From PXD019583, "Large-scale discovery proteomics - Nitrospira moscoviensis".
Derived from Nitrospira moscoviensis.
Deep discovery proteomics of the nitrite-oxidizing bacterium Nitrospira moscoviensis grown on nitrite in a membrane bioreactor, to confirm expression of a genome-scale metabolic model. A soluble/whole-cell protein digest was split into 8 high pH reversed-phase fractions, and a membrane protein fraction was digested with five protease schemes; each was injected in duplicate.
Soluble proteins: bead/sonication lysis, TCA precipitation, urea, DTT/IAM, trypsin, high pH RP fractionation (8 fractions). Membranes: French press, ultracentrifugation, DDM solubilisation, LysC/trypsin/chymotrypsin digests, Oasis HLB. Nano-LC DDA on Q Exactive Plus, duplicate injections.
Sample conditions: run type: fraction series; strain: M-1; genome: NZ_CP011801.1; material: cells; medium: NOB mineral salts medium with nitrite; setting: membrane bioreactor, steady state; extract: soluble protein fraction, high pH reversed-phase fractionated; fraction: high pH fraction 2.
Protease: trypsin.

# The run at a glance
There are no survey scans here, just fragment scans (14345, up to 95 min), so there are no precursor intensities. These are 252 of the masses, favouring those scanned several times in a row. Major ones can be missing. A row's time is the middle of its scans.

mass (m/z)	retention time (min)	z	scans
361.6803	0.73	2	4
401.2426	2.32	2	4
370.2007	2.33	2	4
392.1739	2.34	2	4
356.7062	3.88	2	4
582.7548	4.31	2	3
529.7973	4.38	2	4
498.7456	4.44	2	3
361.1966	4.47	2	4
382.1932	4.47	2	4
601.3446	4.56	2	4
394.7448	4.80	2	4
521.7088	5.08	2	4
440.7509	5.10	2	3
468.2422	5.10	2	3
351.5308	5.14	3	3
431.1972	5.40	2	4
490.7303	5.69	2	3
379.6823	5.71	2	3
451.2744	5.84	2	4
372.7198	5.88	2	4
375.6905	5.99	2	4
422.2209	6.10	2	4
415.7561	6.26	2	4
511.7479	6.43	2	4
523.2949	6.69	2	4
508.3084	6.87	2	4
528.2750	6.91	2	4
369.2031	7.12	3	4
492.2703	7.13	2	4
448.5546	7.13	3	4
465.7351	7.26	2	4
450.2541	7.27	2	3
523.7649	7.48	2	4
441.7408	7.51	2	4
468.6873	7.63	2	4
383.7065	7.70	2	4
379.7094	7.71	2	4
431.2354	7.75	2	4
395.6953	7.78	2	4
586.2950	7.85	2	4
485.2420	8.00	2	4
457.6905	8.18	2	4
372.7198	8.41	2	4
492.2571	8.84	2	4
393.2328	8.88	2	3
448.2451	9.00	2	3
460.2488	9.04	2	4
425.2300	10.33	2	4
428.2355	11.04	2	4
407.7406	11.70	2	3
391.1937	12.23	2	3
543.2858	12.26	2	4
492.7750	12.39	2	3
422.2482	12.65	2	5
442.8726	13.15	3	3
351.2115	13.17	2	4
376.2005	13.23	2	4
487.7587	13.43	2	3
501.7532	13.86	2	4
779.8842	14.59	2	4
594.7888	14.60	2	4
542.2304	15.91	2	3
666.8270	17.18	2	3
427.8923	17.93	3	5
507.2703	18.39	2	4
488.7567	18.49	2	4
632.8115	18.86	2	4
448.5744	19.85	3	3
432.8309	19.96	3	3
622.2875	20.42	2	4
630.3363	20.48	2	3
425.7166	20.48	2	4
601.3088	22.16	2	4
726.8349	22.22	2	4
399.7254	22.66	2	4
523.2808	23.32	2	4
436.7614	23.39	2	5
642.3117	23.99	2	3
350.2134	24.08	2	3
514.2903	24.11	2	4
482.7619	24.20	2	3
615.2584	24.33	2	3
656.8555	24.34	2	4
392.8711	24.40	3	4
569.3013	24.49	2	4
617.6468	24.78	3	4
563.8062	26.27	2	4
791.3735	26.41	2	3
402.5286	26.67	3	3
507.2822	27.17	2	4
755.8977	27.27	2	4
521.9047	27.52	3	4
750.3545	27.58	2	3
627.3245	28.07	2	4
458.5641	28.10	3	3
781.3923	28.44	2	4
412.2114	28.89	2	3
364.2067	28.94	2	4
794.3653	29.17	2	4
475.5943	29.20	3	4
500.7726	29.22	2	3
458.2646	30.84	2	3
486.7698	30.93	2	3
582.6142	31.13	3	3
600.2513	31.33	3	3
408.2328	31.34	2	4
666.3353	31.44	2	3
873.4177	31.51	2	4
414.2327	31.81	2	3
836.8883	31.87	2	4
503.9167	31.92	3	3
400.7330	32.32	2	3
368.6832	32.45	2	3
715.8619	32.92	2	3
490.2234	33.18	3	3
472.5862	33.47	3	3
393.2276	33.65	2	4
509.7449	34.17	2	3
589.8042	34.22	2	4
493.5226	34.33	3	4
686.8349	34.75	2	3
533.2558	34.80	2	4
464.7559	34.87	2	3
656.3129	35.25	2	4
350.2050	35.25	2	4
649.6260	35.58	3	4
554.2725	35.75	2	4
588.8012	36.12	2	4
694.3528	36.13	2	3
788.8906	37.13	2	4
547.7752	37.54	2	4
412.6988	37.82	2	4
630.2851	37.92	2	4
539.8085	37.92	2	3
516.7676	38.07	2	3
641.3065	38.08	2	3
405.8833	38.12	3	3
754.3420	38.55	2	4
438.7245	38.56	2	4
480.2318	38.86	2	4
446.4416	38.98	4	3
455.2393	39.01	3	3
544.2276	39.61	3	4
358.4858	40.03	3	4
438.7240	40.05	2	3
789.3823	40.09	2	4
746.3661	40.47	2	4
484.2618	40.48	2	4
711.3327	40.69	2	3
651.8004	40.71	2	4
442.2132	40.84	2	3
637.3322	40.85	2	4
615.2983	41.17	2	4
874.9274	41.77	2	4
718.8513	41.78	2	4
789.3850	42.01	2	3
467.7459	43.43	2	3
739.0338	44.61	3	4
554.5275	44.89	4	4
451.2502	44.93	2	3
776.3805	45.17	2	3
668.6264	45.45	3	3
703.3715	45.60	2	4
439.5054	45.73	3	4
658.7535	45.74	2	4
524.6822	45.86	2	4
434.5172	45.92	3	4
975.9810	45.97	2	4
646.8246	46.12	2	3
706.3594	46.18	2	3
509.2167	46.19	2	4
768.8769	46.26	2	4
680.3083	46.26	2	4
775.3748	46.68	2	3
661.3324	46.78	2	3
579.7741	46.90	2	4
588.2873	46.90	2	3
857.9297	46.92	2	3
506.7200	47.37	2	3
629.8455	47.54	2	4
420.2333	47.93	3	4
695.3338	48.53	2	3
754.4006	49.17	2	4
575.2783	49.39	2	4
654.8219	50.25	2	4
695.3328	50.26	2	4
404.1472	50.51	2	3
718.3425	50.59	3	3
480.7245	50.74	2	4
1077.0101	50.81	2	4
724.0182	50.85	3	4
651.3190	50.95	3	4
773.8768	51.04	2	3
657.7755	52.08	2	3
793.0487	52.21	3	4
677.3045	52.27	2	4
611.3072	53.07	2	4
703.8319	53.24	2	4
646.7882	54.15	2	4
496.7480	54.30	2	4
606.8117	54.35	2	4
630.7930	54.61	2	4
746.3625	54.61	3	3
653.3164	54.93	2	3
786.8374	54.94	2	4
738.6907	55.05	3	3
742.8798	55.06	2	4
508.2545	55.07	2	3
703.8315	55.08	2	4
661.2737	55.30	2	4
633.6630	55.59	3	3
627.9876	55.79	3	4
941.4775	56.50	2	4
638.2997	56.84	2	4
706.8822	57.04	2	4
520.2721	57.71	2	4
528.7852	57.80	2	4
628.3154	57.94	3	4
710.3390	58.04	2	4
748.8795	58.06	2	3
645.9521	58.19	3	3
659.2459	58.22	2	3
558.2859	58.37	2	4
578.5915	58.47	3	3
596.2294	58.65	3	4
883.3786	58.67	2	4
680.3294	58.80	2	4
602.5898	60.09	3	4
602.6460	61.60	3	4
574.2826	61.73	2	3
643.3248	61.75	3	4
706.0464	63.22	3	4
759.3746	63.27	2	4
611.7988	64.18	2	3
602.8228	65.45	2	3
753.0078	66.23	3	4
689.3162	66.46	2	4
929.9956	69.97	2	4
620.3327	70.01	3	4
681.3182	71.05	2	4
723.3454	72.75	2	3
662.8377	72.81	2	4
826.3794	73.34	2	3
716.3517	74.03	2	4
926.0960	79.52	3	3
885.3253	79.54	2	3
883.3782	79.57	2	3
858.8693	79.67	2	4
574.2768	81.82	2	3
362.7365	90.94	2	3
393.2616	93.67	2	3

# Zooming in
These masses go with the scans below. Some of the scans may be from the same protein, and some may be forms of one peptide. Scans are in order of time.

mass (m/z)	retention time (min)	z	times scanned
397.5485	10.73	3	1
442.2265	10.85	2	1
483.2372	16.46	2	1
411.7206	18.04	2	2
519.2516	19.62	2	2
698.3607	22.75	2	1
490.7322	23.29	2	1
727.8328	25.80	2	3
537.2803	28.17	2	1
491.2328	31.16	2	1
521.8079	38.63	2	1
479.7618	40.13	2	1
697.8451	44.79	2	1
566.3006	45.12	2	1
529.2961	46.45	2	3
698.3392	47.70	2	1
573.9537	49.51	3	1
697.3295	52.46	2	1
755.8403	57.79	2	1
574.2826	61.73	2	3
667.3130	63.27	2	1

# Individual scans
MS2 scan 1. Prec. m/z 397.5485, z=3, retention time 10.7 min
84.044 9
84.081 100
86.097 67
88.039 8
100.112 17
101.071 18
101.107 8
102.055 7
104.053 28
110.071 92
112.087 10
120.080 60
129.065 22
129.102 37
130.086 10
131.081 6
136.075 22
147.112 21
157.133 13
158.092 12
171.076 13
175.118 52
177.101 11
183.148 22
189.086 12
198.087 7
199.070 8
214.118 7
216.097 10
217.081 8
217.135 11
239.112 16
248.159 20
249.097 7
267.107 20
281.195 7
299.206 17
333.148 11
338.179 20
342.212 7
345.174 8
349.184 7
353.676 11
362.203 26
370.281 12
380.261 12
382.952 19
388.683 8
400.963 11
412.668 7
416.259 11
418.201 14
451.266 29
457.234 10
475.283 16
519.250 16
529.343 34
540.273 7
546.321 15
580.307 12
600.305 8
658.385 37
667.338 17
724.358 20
Fragment ions: 84.08 [immonium K-NH3] | 86.10 [immonium L/I] | 88.04 [immonium D] | 101.11 [a1] | 129.10 [y1-H2O] | 130.09 [y1-NH3] | 147.11 [y1] | 248.16 [y2] | 342.21 [b3] | 345.17 [y3-NH3] | 362.20 [y3] | 457.23 [b4] | 475.28 [y4] | 540.27 [b5-H2O] | 546.32 [y5]
Possible identities:
- KNVDTSAINTK, probability 0.99

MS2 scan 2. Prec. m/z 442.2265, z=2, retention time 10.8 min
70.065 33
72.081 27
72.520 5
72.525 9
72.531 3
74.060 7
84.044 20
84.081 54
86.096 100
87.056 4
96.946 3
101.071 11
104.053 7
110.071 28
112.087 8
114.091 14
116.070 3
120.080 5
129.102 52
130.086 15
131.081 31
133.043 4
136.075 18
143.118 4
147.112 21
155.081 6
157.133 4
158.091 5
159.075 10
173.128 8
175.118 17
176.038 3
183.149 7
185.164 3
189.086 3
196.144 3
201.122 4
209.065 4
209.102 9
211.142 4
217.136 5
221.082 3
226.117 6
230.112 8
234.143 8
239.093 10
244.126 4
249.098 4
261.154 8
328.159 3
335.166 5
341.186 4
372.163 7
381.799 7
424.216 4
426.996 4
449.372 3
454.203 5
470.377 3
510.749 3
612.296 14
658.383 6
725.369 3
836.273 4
Fragment ions: 74.06 [immonium T] | 84.08 [immonium K-NH3] | 86.10 [immonium L/I] | 87.06 [immonium N] | 129.10 [y1-H2O] | 130.09 [y1-NH3] | 131.08 [a2] | 136.08 [immonium Y] | 147.11 [y1] | 159.08 [b2] | 244.13 [y2-NH3] | 261.15 [y2] | 424.22 [y3] | 612.30 [y5]
Possible identities:
- SAISTYNK, probability 0.98

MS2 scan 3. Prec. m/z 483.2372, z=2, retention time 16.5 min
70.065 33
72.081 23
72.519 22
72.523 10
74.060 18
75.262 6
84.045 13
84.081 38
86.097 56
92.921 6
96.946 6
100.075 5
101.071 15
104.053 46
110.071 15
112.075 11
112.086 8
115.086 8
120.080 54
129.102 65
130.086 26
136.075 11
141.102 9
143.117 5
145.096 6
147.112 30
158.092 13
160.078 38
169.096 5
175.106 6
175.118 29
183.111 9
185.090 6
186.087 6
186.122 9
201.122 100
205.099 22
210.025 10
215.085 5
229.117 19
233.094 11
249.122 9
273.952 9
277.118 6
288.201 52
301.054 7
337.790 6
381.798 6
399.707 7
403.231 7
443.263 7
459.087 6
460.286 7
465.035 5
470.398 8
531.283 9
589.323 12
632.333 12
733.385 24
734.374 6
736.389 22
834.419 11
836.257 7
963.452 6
Fragment ions: 74.06 [immonium T] | 84.05 [immonium Q-NH3] | 86.10 [immonium L/I] | 101.07 [immonium Q] | 104.05 [immonium M] | 112.09 [immonium R-NH3] | 158.09 [y1-NH3] | 175.12 [y1] | 205.10 [a2] | 215.09 [b2-H2O] | 233.09 [b2] | 288.20 [y2] | 403.23 [y3] | 531.28 [y4] | 632.33 [y5] | 733.39 [y6] | 834.42 [y7]
Possible identities:
- MTTTQDLR, probability 0.99

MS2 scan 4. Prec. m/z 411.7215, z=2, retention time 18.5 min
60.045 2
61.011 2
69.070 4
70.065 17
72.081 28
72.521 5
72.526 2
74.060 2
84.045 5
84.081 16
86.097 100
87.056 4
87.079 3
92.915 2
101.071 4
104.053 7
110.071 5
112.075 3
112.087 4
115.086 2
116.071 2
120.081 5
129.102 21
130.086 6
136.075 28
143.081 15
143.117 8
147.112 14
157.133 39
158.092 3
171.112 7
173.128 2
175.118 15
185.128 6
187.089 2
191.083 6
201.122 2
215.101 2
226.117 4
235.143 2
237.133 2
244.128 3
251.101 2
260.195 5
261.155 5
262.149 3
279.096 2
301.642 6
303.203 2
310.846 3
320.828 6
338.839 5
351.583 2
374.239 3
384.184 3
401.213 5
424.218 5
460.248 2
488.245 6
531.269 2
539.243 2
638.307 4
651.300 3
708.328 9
Fragment ions: 72.08 [immonium V] | 84.08 [immonium K-NH3] | 86.10 [immonium L/I] | 87.06 [immonium N] | 129.10 [y1-H2O] | 130.09 [y1-NH3] | 136.08 [immonium Y] | 147.11 [y1] | 157.13 [a2] | 185.13 [b2] | 215.10 [int(VD)] | 244.13 [y2-NH3] | 251.10 [int(DY-CO)] | 261.16 [y2] | 279.10 [int(DY)] | 424.22 [y3] | 539.24 [y4] | 638.31 [y5]
Possible identities:
- AIVDYNK, probability 0.80

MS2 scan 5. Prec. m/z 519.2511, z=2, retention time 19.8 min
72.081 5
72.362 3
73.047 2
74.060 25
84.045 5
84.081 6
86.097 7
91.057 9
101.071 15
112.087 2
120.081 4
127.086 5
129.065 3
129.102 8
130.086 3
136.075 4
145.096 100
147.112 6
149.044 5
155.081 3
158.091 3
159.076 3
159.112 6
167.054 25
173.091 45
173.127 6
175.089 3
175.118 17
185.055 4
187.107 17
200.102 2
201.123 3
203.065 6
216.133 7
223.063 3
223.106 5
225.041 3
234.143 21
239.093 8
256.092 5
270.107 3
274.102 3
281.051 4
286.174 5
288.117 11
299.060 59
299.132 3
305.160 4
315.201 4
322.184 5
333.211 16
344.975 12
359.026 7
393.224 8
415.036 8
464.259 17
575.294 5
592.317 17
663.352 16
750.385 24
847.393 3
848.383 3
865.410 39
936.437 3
Fragment ions: 74.06 [a1] | 84.05 [immonium Q-NH3] | 101.07 [immonium Q] | 112.09 [immonium R-NH3] | 120.08 [immonium F] | 145.10 [a2] | 155.08 [b2-H2O] | 158.09 [y1-NH3] | 159.08 [int(SA)] | 173.09 [b2] | 175.12 [y1] | 185.06 [int(DS-H2O)] | 200.10 [int(AQ)] | 203.07 [int(DS)] | 256.09 [int(ADS-H2O)] | 270.11 [b3-H2O] | 274.10 [int(ADS)] | 288.12 [b3] | 305.16 [y2-NH3] | 322.18 [y2] | 393.22 [y3] | 464.26 [y4] | 575.29 [y5-NH3] | 592.32 [y5] | 663.35 [y6] | 750.39 [y7] | 847.39 [y8-H2O] | 848.38 [y8-NH3] | 865.41 [y8]
Possible identities:
- TADSAQAAFR, probability 0.99

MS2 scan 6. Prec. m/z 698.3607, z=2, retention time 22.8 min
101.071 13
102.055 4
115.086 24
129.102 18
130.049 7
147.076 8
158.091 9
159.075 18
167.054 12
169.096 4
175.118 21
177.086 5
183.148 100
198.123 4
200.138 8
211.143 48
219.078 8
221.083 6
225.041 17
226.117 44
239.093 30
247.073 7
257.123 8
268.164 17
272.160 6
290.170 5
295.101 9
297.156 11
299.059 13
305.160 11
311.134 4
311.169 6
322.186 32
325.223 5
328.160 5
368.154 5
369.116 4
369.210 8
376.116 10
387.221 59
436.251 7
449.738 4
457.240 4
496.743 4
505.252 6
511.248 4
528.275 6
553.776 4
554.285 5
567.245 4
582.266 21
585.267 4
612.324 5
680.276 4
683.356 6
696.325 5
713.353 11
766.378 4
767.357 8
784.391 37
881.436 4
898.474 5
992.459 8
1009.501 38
Fragment ions: 101.07 [immonium Q] | 102.06 [y1-H2O] | 159.08 [y2-H2O] | 177.09 [y2] | 200.14 [b2] | 257.12 [int(QAG)] | 268.16 [int(PIG)] | 272.16 [y3-H2O] | 290.17 [y3] | 297.16 [int(QAP)] | 311.17 [b3-H2O] | 328.16 [int(AGQA)] | 369.21 [y4-H2O] | 387.22 [y4] | 436.25 [int(PQPI)] | 457.24 [b4] | 496.74 [b10-NH3++] | 505.25 [b10++] | 511.25 [b5-NH3] | 528.28 [b5] | 553.78 [b11++] | 696.33 [b7-NH3] | 713.35 [b7] | 766.38 [b8-H2O] | 767.36 [b8-NH3] | 784.39 [b8] | 881.44 [b9] | 1009.50 [b10]
Possible identities:
- AKEQAGQAPQPIGT, probability 0.99

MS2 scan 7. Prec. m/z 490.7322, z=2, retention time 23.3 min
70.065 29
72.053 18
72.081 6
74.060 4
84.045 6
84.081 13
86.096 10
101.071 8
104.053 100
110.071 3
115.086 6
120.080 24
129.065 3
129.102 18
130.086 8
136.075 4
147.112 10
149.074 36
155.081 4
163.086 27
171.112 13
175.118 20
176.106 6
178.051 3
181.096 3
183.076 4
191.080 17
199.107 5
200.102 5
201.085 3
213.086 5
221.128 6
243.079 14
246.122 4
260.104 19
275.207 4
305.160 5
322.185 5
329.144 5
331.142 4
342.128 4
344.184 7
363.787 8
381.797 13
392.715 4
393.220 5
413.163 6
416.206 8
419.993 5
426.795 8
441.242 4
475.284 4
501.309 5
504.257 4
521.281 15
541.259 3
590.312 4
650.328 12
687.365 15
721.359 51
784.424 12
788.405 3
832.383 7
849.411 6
Fragment ions: 84.05 [immonium E-H2O] | 101.07 [immonium Q] | 104.05 [immonium M] | 120.08 [immonium F] | 175.12 [y1] | 183.08 [int(AE-H2O)] | 200.10 [int(QA)] | 201.09 [int(AE)] | 243.08 [b2-NH3] | 260.10 [b2] | 305.16 [y2-NH3] | 322.19 [y2] | 329.14 [int(QAE)] | 331.14 [b3] | 393.22 [y3] | 416.21 [y7-H2O++] | 504.26 [y4-NH3] | 521.28 [y4] | 650.33 [y5] | 721.36 [y6] | 832.38 [y7-NH3] | 849.41 [y7]
Possible identities:
- MQAEQAFR, probability 0.99

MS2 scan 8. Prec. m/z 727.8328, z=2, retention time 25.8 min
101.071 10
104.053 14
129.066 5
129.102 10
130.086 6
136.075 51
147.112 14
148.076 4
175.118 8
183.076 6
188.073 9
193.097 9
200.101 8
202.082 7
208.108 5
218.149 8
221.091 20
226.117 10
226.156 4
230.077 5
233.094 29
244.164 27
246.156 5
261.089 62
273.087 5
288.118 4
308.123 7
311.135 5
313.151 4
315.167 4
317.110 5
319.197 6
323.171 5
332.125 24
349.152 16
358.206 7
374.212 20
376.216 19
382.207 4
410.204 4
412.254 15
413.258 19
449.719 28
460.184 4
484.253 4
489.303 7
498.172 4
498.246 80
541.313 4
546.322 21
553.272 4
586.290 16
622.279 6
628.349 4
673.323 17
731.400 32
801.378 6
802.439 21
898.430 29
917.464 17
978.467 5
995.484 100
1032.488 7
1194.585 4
Fragment ions: 101.07 [immonium Q] | 104.05 [immonium M] | 175.12 [y1] | 200.10 [int(AQ)] | 226.12 [int(QP)] | 233.09 [a2] | 246.16 [y2] | 261.09 [b2] | 313.15 [int(PQS)] | 323.17 [int(QPP)] | 332.13 [b3] | 374.21 [y3] | 410.20 [int(PPQS)] | 449.72 [y8++] | 460.18 [b4] | 498.25 [y9++] | 553.27 [y10-H2O++] | 586.29 [y5] | 622.28 [int(PPQSPD)] | 673.32 [y6] | 801.38 [y7] | 898.43 [y8] | 995.48 [y9] | 1194.59 [y11]
Possible identities:
- MEAQPPQSPDQAR, probability 0.99

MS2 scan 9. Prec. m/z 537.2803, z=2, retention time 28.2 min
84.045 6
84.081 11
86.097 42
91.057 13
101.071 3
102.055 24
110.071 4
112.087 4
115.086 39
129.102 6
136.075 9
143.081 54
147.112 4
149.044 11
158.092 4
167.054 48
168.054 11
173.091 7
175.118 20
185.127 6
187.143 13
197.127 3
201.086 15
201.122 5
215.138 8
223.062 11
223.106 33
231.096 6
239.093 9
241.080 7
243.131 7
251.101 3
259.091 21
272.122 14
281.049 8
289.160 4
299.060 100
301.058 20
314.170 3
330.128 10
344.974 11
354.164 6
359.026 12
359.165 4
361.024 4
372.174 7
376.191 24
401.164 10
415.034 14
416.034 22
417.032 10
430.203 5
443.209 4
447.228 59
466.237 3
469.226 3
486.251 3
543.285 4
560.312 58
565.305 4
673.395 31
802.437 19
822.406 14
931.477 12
Fragment ions: 84.05 [immonium E-H2O] | 86.10 [immonium L/I] | 102.06 [immonium E] | 112.09 [immonium R-NH3] | 115.09 [a2] | 143.08 [b2] | 158.09 [y1-NH3] | 173.09 [int(AE-CO)] | 175.12 [y1] | 185.13 [int(LA)] | 201.09 [int(AE)] | 215.14 [int(EL-CO)] | 231.10 [int(EE-CO)] | 241.08 [int(EE-H2O)] | 243.13 [int(EL)] | 259.09 [int(EE)] | 272.12 [b3] | 289.16 [y2] | 330.13 [int(AEE)] | 354.16 [int(EEL-H2O)] | 359.17 [y3-NH3] | 372.17 [int(EEL)] | 376.19 [y3] | 401.16 [b4] | 430.20 [y4-NH3] | 443.21 [int(AEEL)] | 447.23 [y4] | 543.29 [y5-NH3] | 560.31 [y5] | 673.40 [y6] | 802.44 [y7] | 931.48 [y8]
Possible identities:
- AAEELLASNR, probability 0.99

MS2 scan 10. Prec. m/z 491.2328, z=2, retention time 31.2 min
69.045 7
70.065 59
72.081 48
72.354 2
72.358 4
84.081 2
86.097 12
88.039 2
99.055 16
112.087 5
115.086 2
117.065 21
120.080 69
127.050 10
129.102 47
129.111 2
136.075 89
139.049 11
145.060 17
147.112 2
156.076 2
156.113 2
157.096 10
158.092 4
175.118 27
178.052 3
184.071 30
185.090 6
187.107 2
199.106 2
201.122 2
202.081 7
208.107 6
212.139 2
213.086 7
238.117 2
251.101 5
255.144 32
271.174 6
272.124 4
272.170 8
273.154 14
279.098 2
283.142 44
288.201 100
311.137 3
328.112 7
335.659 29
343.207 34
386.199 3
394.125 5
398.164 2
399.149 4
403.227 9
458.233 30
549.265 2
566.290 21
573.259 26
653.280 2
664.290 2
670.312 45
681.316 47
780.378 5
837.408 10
Fragment ions: 72.08 [immonium V] | 86.10 [immonium L/I] | 88.04 [immonium D] | 112.09 [immonium R-NH3] | 117.07 [a2] | 127.05 [b2-H2O] | 129.10 [int(GV-CO)] | 129.11 [immonium R] | 136.08 [immonium Y] | 145.06 [b2] | 157.10 [int(GV)] | 158.09 [y1-NH3] | 175.12 [y1] | 184.07 [b3-H2O] | 202.08 [b3] | 251.10 [int(DY-CO)] | 271.17 [y2-NH3] | 272.12 [int(GVD)] | 279.10 [int(DY)] | 288.20 [y2] | 386.20 [y3-NH3] | 394.13 [int(DYD)] | 398.16 [b5-H2O] | 403.23 [y3] | 549.27 [y4-NH3] | 566.29 [y4] | 664.29 [y5-NH3] | 681.32 [y5] | 780.38 [y6] | 837.41 [y7]
Possible identities:
- GSGVDYDLR, probability 0.99
Apparently also in the isolation window: FYPDDAPR, charge 2, m/z 490.72; its peaks: 272.17 [y2] | 311.14 [b2] | 343.21 [y3] | 458.23 [y4] | 573.26 [y5] | 670.31 [y6]

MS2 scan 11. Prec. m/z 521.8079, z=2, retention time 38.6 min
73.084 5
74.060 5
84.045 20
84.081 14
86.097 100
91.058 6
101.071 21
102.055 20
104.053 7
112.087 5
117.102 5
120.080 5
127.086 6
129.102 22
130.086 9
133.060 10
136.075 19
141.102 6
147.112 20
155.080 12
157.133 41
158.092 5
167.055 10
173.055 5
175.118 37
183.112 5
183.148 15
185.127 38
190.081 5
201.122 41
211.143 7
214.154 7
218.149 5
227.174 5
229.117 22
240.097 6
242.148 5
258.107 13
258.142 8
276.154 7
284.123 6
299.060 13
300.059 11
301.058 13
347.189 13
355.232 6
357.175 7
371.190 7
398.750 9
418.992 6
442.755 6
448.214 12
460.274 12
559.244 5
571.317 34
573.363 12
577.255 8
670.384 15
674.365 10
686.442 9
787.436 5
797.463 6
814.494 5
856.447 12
Fragment ions: 84.05 [immonium E-H2O] | 84.08 [immonium K-NH3] | 86.10 [immonium L/I] | 101.07 [immonium Q] | 102.06 [immonium E] | 129.10 [y1-H2O] | 130.09 [y1-NH3] | 147.11 [y1] | 201.12 [a2] | 229.12 [b2] | 258.14 [y2-H2O] | 276.15 [y2] | 347.19 [y3] | 355.23 [int(QIL)] | 357.18 [b3] | 371.19 [int(EQI)] | 398.75 [y7-H2O++] | 460.27 [y4] | 573.36 [y5] | 686.44 [y6] | 797.46 [y7-NH3] | 814.49 [y7]
Possible identities:
- VEQILLAEK, probability 0.99

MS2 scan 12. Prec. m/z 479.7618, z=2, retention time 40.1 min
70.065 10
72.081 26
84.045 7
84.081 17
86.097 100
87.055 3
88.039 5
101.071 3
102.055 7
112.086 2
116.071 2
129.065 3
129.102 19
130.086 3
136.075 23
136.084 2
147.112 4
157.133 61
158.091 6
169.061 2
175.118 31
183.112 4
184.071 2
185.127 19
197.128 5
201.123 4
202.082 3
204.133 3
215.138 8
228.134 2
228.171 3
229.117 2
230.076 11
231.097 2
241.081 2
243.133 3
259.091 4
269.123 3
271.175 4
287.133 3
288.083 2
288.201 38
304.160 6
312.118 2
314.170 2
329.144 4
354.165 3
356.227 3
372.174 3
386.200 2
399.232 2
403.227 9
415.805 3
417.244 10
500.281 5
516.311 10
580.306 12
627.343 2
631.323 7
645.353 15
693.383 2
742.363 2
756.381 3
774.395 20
Fragment ions: 72.08 [immonium V] | 84.05 [immonium E-H2O] | 86.10 [immonium L/I] | 102.06 [immonium E] | 112.09 [immonium R-NH3] | 157.13 [a2] | 158.09 [y1-NH3] | 175.12 [y1] | 185.13 [b2] | 201.12 [int(VE-CO)] | 215.14 [int(LE-CO)] | 229.12 [int(VE)] | 231.10 [int(EE-CO)] | 241.08 [int(EE-H2O)] | 243.13 [int(LE)] | 259.09 [int(EE)] | 287.13 [y2-NH3] | 304.16 [y2] | 314.17 [b3] | 354.17 [int(LEE-H2O)] | 372.17 [int(LEE)] | 386.20 [y3-NH3] | 403.23 [y3] | 516.31 [y4] | 627.34 [y5-H2O] | 645.35 [y5] | 756.38 [y6-H2O] | 774.40 [y6]
Possible identities:
- ALEELVER, probability 0.99

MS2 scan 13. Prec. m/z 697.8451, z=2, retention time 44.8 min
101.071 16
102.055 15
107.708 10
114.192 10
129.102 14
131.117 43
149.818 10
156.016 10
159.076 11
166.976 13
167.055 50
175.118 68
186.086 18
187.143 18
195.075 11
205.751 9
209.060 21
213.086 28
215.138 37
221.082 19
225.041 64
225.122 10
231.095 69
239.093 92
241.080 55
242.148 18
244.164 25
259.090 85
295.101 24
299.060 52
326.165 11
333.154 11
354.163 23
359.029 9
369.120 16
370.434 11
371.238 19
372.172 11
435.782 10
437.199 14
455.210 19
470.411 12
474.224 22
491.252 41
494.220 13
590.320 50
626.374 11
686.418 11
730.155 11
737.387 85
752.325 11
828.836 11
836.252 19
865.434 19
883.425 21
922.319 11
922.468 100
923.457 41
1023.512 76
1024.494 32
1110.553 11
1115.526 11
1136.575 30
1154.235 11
Fragment ions: 101.07 [immonium Q] | 102.06 [a1] | 159.08 [int(TG)] | 175.12 [y1] | 186.09 [int(GQ)] | 187.14 [int(LT-CO)] | 215.14 [int(LT)] | 231.10 [a2] | 241.08 [b2-H2O] | 259.09 [b2] | 333.15 [int(GQF)] | 354.16 [b3-H2O] | 372.17 [b3] | 455.21 [b4-H2O] | 474.22 [y4-NH3] | 491.25 [y4] | 590.32 [y5] | 737.39 [y6] | 922.47 [y8] | 1023.51 [y9]
Possible identities:
- EELTGQFVNTTR, probability 0.99

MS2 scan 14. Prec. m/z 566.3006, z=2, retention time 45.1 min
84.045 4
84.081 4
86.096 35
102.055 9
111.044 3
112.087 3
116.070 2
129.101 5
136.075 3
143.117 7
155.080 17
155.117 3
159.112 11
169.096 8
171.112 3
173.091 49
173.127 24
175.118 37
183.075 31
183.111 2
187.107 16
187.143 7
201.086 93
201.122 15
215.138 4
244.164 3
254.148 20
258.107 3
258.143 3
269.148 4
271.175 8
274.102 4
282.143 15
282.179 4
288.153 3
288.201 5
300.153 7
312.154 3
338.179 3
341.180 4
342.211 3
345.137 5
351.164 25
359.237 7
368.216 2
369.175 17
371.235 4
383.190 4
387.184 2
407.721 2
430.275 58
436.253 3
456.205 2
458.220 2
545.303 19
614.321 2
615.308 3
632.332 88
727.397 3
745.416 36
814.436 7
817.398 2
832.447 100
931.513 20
Fragment ions: 84.05 [immonium E-H2O] | 86.10 [immonium L/I] | 102.06 [a1] | 112.09 [immonium R-NH3] | 143.12 [int(AV-CO)] | 159.11 [int(VS-CO)] | 169.10 [int(VS-H2O)] | 171.11 [int(AV)] | 173.09 [a2] | 173.13 [int(SL-CO)] | 175.12 [y1] | 183.08 [b2-H2O] | 183.11 [int(SL-H2O)] | 187.11 [int(VS)] | 201.09 [b2] | 201.12 [int(SL)] | 258.11 [int(DAA)] | 258.14 [int(AVS)] | 271.18 [y2-NH3] | 274.10 [int(SDA)] | 282.14 [b3-H2O] | 288.15 [int(SLS)] | 288.20 [y2] | 300.15 [b3] | 342.21 [y3-NH3] | 345.14 [int(SDAA)] | 359.24 [y3] | 369.18 [b4-H2O] | 387.18 [b4] | 407.72 [y8-H2O++] | 430.28 [y4] | 545.30 [y5] | 614.32 [y6-H2O] | 615.31 [y6-NH3] | 632.33 [y6] | 745.42 [y7] | 814.44 [y8-H2O] | 832.45 [y8] | 931.51 [y9]
Possible identities:
- EAVSLSDAALR, probability 0.99

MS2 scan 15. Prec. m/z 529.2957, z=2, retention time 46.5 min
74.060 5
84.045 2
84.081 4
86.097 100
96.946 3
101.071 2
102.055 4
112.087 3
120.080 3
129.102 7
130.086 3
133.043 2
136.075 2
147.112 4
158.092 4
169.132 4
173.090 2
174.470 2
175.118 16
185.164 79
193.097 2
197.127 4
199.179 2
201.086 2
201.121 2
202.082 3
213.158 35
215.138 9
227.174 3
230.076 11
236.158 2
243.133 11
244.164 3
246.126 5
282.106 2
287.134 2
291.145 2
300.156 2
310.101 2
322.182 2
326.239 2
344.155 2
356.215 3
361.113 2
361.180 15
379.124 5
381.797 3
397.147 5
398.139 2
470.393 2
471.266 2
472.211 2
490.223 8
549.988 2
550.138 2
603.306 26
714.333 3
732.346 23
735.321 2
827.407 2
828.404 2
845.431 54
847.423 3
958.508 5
Fragment ions: 84.05 [immonium E-H2O] | 86.10 [immonium L/I] | 102.06 [immonium E] | 112.09 [immonium R-NH3] | 158.09 [y1-NH3] | 175.12 [y1] | 185.16 [a2] | 199.18 [int(IL-CO)] | 213.16 [b2] | 215.14 [int(LE-CO)] | 227.17 [int(IL)] | 243.13 [int(LE)] | 287.13 [y2-NH3] | 300.16 [int(LEG)] | 326.24 [b3] | 344.16 [y3-NH3] | 356.22 [int(ILE)] | 361.18 [y3] | 472.21 [y4-H2O] | 490.22 [y4] | 603.31 [y5] | 714.33 [y6-H2O] | 732.35 [y6] | 828.40 [y7-NH3] | 845.43 [y7] | 958.51 [y8]
Possible identities:
- VILELEGER, probability 0.99

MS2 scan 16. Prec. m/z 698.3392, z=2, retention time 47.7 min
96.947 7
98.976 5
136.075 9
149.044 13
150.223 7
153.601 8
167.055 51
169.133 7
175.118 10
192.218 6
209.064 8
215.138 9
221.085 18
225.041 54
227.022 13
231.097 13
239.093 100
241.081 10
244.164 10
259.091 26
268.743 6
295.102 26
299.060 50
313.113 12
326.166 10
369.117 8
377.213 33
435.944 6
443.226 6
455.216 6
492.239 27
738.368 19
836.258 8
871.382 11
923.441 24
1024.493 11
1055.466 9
Relative to scan 13, this peptide measures about 0.99 Da heavier. Shared peaks include scan 13's b2 and y1. Shifted by that mass: scan 13's y4 to 492.24, y6 to 738.37, y9 to 1024.49.
Fragment ions: 175.12 [y1] | 231.10 [a2] | 241.08 [b2-H2O] | 259.09 [b2] | 377.21 [y3] | 455.22 [b4-H2O] | 492.24 [y4] | 738.37 [y6] | 1024.49 [y9]
Possible identities:
- EELTGQFVN(+0.98)TTR, probability 0.99

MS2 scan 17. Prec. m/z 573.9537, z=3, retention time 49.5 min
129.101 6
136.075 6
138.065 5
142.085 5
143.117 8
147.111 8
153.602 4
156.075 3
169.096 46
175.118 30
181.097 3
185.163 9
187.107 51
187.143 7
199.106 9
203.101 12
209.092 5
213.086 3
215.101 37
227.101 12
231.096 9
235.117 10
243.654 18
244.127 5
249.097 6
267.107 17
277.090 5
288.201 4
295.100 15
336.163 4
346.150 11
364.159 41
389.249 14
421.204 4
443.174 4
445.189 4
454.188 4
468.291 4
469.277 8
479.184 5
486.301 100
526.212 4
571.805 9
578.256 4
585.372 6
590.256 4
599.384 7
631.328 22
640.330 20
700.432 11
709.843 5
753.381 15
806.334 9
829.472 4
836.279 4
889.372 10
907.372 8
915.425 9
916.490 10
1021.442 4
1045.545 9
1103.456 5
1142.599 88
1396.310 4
Fragment ions: 175.12 [y1] | 181.10 [int(PT-H2O)] | 187.11 [a2] | 199.11 [int(PT)] | 203.10 [int(ET-CO)] | 209.09 [int(PE-H2O)] | 213.09 [int(DP)] | 215.10 [b2] | 227.10 [int(PE)] | 231.10 [int(ET)] | 235.12 [int(HP)] | 243.65 [y4++] | 249.10 [int(EH-H2O)] | 267.11 [int(EH)] | 288.20 [y2] | 346.15 [int(PEH-H2O)] | 364.16 [int(PEH)] | 389.25 [y3] | 443.17 [int(PESE)] | 468.29 [y4-H2O] | 469.28 [y4-NH3] | 479.18 [int(DPEH)] | 486.30 [y4] | 571.81 [y10++] | 578.26 [b5] | 590.26 [int(PEHPE)] | 599.38 [y5] | 631.33 [y11-H2O++] | 640.33 [y11++] | 700.43 [y6] | 753.38 [y13++] | 829.47 [y7] | 1045.55 [y9] | 1103.46 [b10-H2O] | 1142.60 [y10]
Possible identities:
- VDPEHPESETLPTLR, probability 0.99

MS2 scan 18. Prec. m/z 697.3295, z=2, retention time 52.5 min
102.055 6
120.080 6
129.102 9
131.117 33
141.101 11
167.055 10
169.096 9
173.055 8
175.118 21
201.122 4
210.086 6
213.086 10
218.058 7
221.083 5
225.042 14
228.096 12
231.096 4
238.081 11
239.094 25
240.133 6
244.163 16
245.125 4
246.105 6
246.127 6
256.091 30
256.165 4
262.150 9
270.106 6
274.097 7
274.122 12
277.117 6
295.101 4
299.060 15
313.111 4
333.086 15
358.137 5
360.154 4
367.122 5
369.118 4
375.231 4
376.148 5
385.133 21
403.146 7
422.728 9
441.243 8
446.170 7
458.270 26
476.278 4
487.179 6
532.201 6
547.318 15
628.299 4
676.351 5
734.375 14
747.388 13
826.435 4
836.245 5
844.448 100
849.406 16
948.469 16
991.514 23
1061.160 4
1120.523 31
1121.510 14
Fragment ions: 102.06 [immonium E] | 120.08 [immonium F] | 141.10 [int(PA-CO)] | 169.10 [int(PA)] | 173.06 [b2] | 175.12 [y1] | 201.12 [int(IS)] | 213.09 [int(TE-H2O)] | 231.10 [int(TE)] | 245.13 [y2-NH3] | 246.11 [a3] | 256.09 [b3-H2O] | 262.15 [y2] | 274.10 [b3] | 277.12 [int(EF)] | 375.23 [y3] | 385.13 [b4-H2O] | 403.15 [b4] | 422.73 [y8++] | 458.27 [y4-H2O] | 476.28 [y4] | 532.20 [b5-H2O] | 547.32 [y5] | 676.35 [y6] | 747.39 [y7] | 826.44 [y8-H2O] | 844.45 [y8] | 991.51 [y9]
Possible identities:
- DGTEFPAEATISR, probability 0.99

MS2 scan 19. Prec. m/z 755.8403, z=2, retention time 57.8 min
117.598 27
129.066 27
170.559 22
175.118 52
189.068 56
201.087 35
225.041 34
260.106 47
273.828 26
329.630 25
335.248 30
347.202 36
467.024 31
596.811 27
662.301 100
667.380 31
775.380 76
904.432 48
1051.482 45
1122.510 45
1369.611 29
Fragment ions: 129.07 [int(GA)] | 175.12 [y1] | 189.07 [b2] | 201.09 [int(AE)] | 260.11 [b3] | 347.20 [y3] | 662.30 [y6] | 904.43 [y8]
Possible identities:
- MGAEAFEIGEETAR, probability 0.99

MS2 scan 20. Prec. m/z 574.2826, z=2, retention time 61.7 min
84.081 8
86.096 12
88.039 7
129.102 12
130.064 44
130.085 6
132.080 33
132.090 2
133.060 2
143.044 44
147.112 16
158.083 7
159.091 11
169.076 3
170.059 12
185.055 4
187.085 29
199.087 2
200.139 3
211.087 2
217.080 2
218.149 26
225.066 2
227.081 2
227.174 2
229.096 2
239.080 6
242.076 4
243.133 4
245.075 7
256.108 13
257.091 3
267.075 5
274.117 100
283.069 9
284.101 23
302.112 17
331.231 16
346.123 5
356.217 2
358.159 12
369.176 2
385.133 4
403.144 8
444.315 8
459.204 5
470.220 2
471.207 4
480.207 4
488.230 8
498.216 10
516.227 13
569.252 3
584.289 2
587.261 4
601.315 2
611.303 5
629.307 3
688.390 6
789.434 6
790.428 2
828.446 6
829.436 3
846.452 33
Fragment ions: 84.08 [immonium K-NH3] | 86.10 [immonium L/I] | 88.04 [a1] | 129.10 [y1-H2O] | 130.09 [y1-NH3] | 147.11 [y1] | 159.09 [immonium W] | 200.14 [y2-H2O] | 217.08 [int(TD)] | 218.15 [y2] | 227.17 [int(LI)] | 243.13 [int(EL)] | 245.08 [int(DE)] | 274.12 [a2] | 284.10 [b2-H2O] | 302.11 [b2] | 331.23 [y3] | 346.12 [int(TDE)] | 356.22 [int(ELI)] | 358.16 [int(DEL)] | 403.14 [int(GTDE)] | 444.32 [y4] | 459.20 [int(TDEL)] | 688.39 [y6] | 789.43 [y7] | 828.45 [y8-H2O] | 846.45 [y8]
Possible identities:
- DWGTDELIAK, probability 0.99

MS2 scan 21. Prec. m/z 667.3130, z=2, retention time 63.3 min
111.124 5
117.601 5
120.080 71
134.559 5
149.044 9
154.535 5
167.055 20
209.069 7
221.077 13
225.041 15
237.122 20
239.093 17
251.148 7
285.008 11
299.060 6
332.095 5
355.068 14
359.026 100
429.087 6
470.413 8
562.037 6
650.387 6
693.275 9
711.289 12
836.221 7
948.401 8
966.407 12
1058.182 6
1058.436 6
Fragment ions: 120.08 [immonium F] | 237.12 [y2] | 251.15 [b2] | 693.28 [b6-H2O] | 711.29 [b6] | 966.41 [b9-H2O]
Possible identities:
- IHEDESVSSLFA, probability 0.75

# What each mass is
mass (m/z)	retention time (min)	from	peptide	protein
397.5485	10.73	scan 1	KNVDTSAINTK	Putative Outer membrane efflux protein (A0A0K2GGL0)
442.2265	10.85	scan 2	SAISTYNK	Putative Outer membrane efflux protein (A0A0K2GGL0)
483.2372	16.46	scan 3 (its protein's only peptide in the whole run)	MTTTQDLR	cusA (rests on one peptide)
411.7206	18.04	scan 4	AIVDYNK (uncertain)	Putative Outer membrane efflux protein (A0A0K2GGL0), if the peptide is right
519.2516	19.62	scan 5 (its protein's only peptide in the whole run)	TADSAQAAFR	Response regulator (A0A0K2G9E1) (rests on one peptide)
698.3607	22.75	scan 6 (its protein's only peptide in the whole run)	AKEQAGQAPQPIGT	Uncharacterized protein (A0A0K2GGQ1) (rests on one peptide)
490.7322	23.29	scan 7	MQAEQAFR	Oxygen sensor histidine kinase NreB (A0A0K2GHM4)
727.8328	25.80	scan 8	MEAQPPQSPDQAR	Oxygen sensor histidine kinase NreB (A0A0K2GHM4)
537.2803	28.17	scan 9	AAEELLASNR	Putative Outer membrane efflux protein (A0A0K2GGL0)
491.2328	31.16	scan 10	GSGVDYDLR	nuoD
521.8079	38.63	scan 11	VEQILLAEK	Putative Outer membrane efflux protein (A0A0K2GGL0)
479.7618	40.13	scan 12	ALEELVER	asparagine synthase (glutamine-hydrolyzing) (A0A0K2GGN6)
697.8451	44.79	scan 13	EELTGQFVNTTR	fabI
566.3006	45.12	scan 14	EAVSLSDAALR	Putative Outer membrane efflux protein (A0A0K2GGL0)
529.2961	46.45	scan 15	VILELEGER	nuoD
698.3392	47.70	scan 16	EELTGQFVN(+0.98)TTR	fabI
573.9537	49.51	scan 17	VDPEHPESETLPTLR	nuoD
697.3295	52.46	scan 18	DGTEFPAEATISR	Oxygen sensor histidine kinase NreB (A0A0K2GHM4)
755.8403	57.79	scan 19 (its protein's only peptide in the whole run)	MGAEAFEIGEETAR	queA (rests on one peptide)
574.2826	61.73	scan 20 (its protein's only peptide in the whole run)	DWGTDELIAK	Uncharacterized protein (A0A0K2GJ63) (rests on one peptide)
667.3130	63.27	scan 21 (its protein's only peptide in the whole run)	IHEDESVSSLFA (uncertain)	prsA, if the peptide is right (rests on one peptide)

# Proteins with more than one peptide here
- Scans 1, 2, 9, 11 and 14: 5 peptides of Putative Outer membrane efflux protein (NITMOv2_3577, A0A0K2GGL0). These scans cover residues 43-53, 236-245, 269-277, 337-347 and 401-408 of its 520 residues. Scan 4 may belong here too.
- Scans 7, 8 and 18: 3 peptides of Oxygen sensor histidine kinase NreB (NITMOv2_4037, A0A0K2GHM4). These scans cover residues 144-151, 240-252 and 318-330 of its 504 residues.
- Scans 10, 15 and 17: 3 peptides of NADH-quinone oxidoreductase subunit D (nuoD, A0A0K2G6W7). These scans cover residues 13-27, 48-56 and 246-254 of its 414 residues.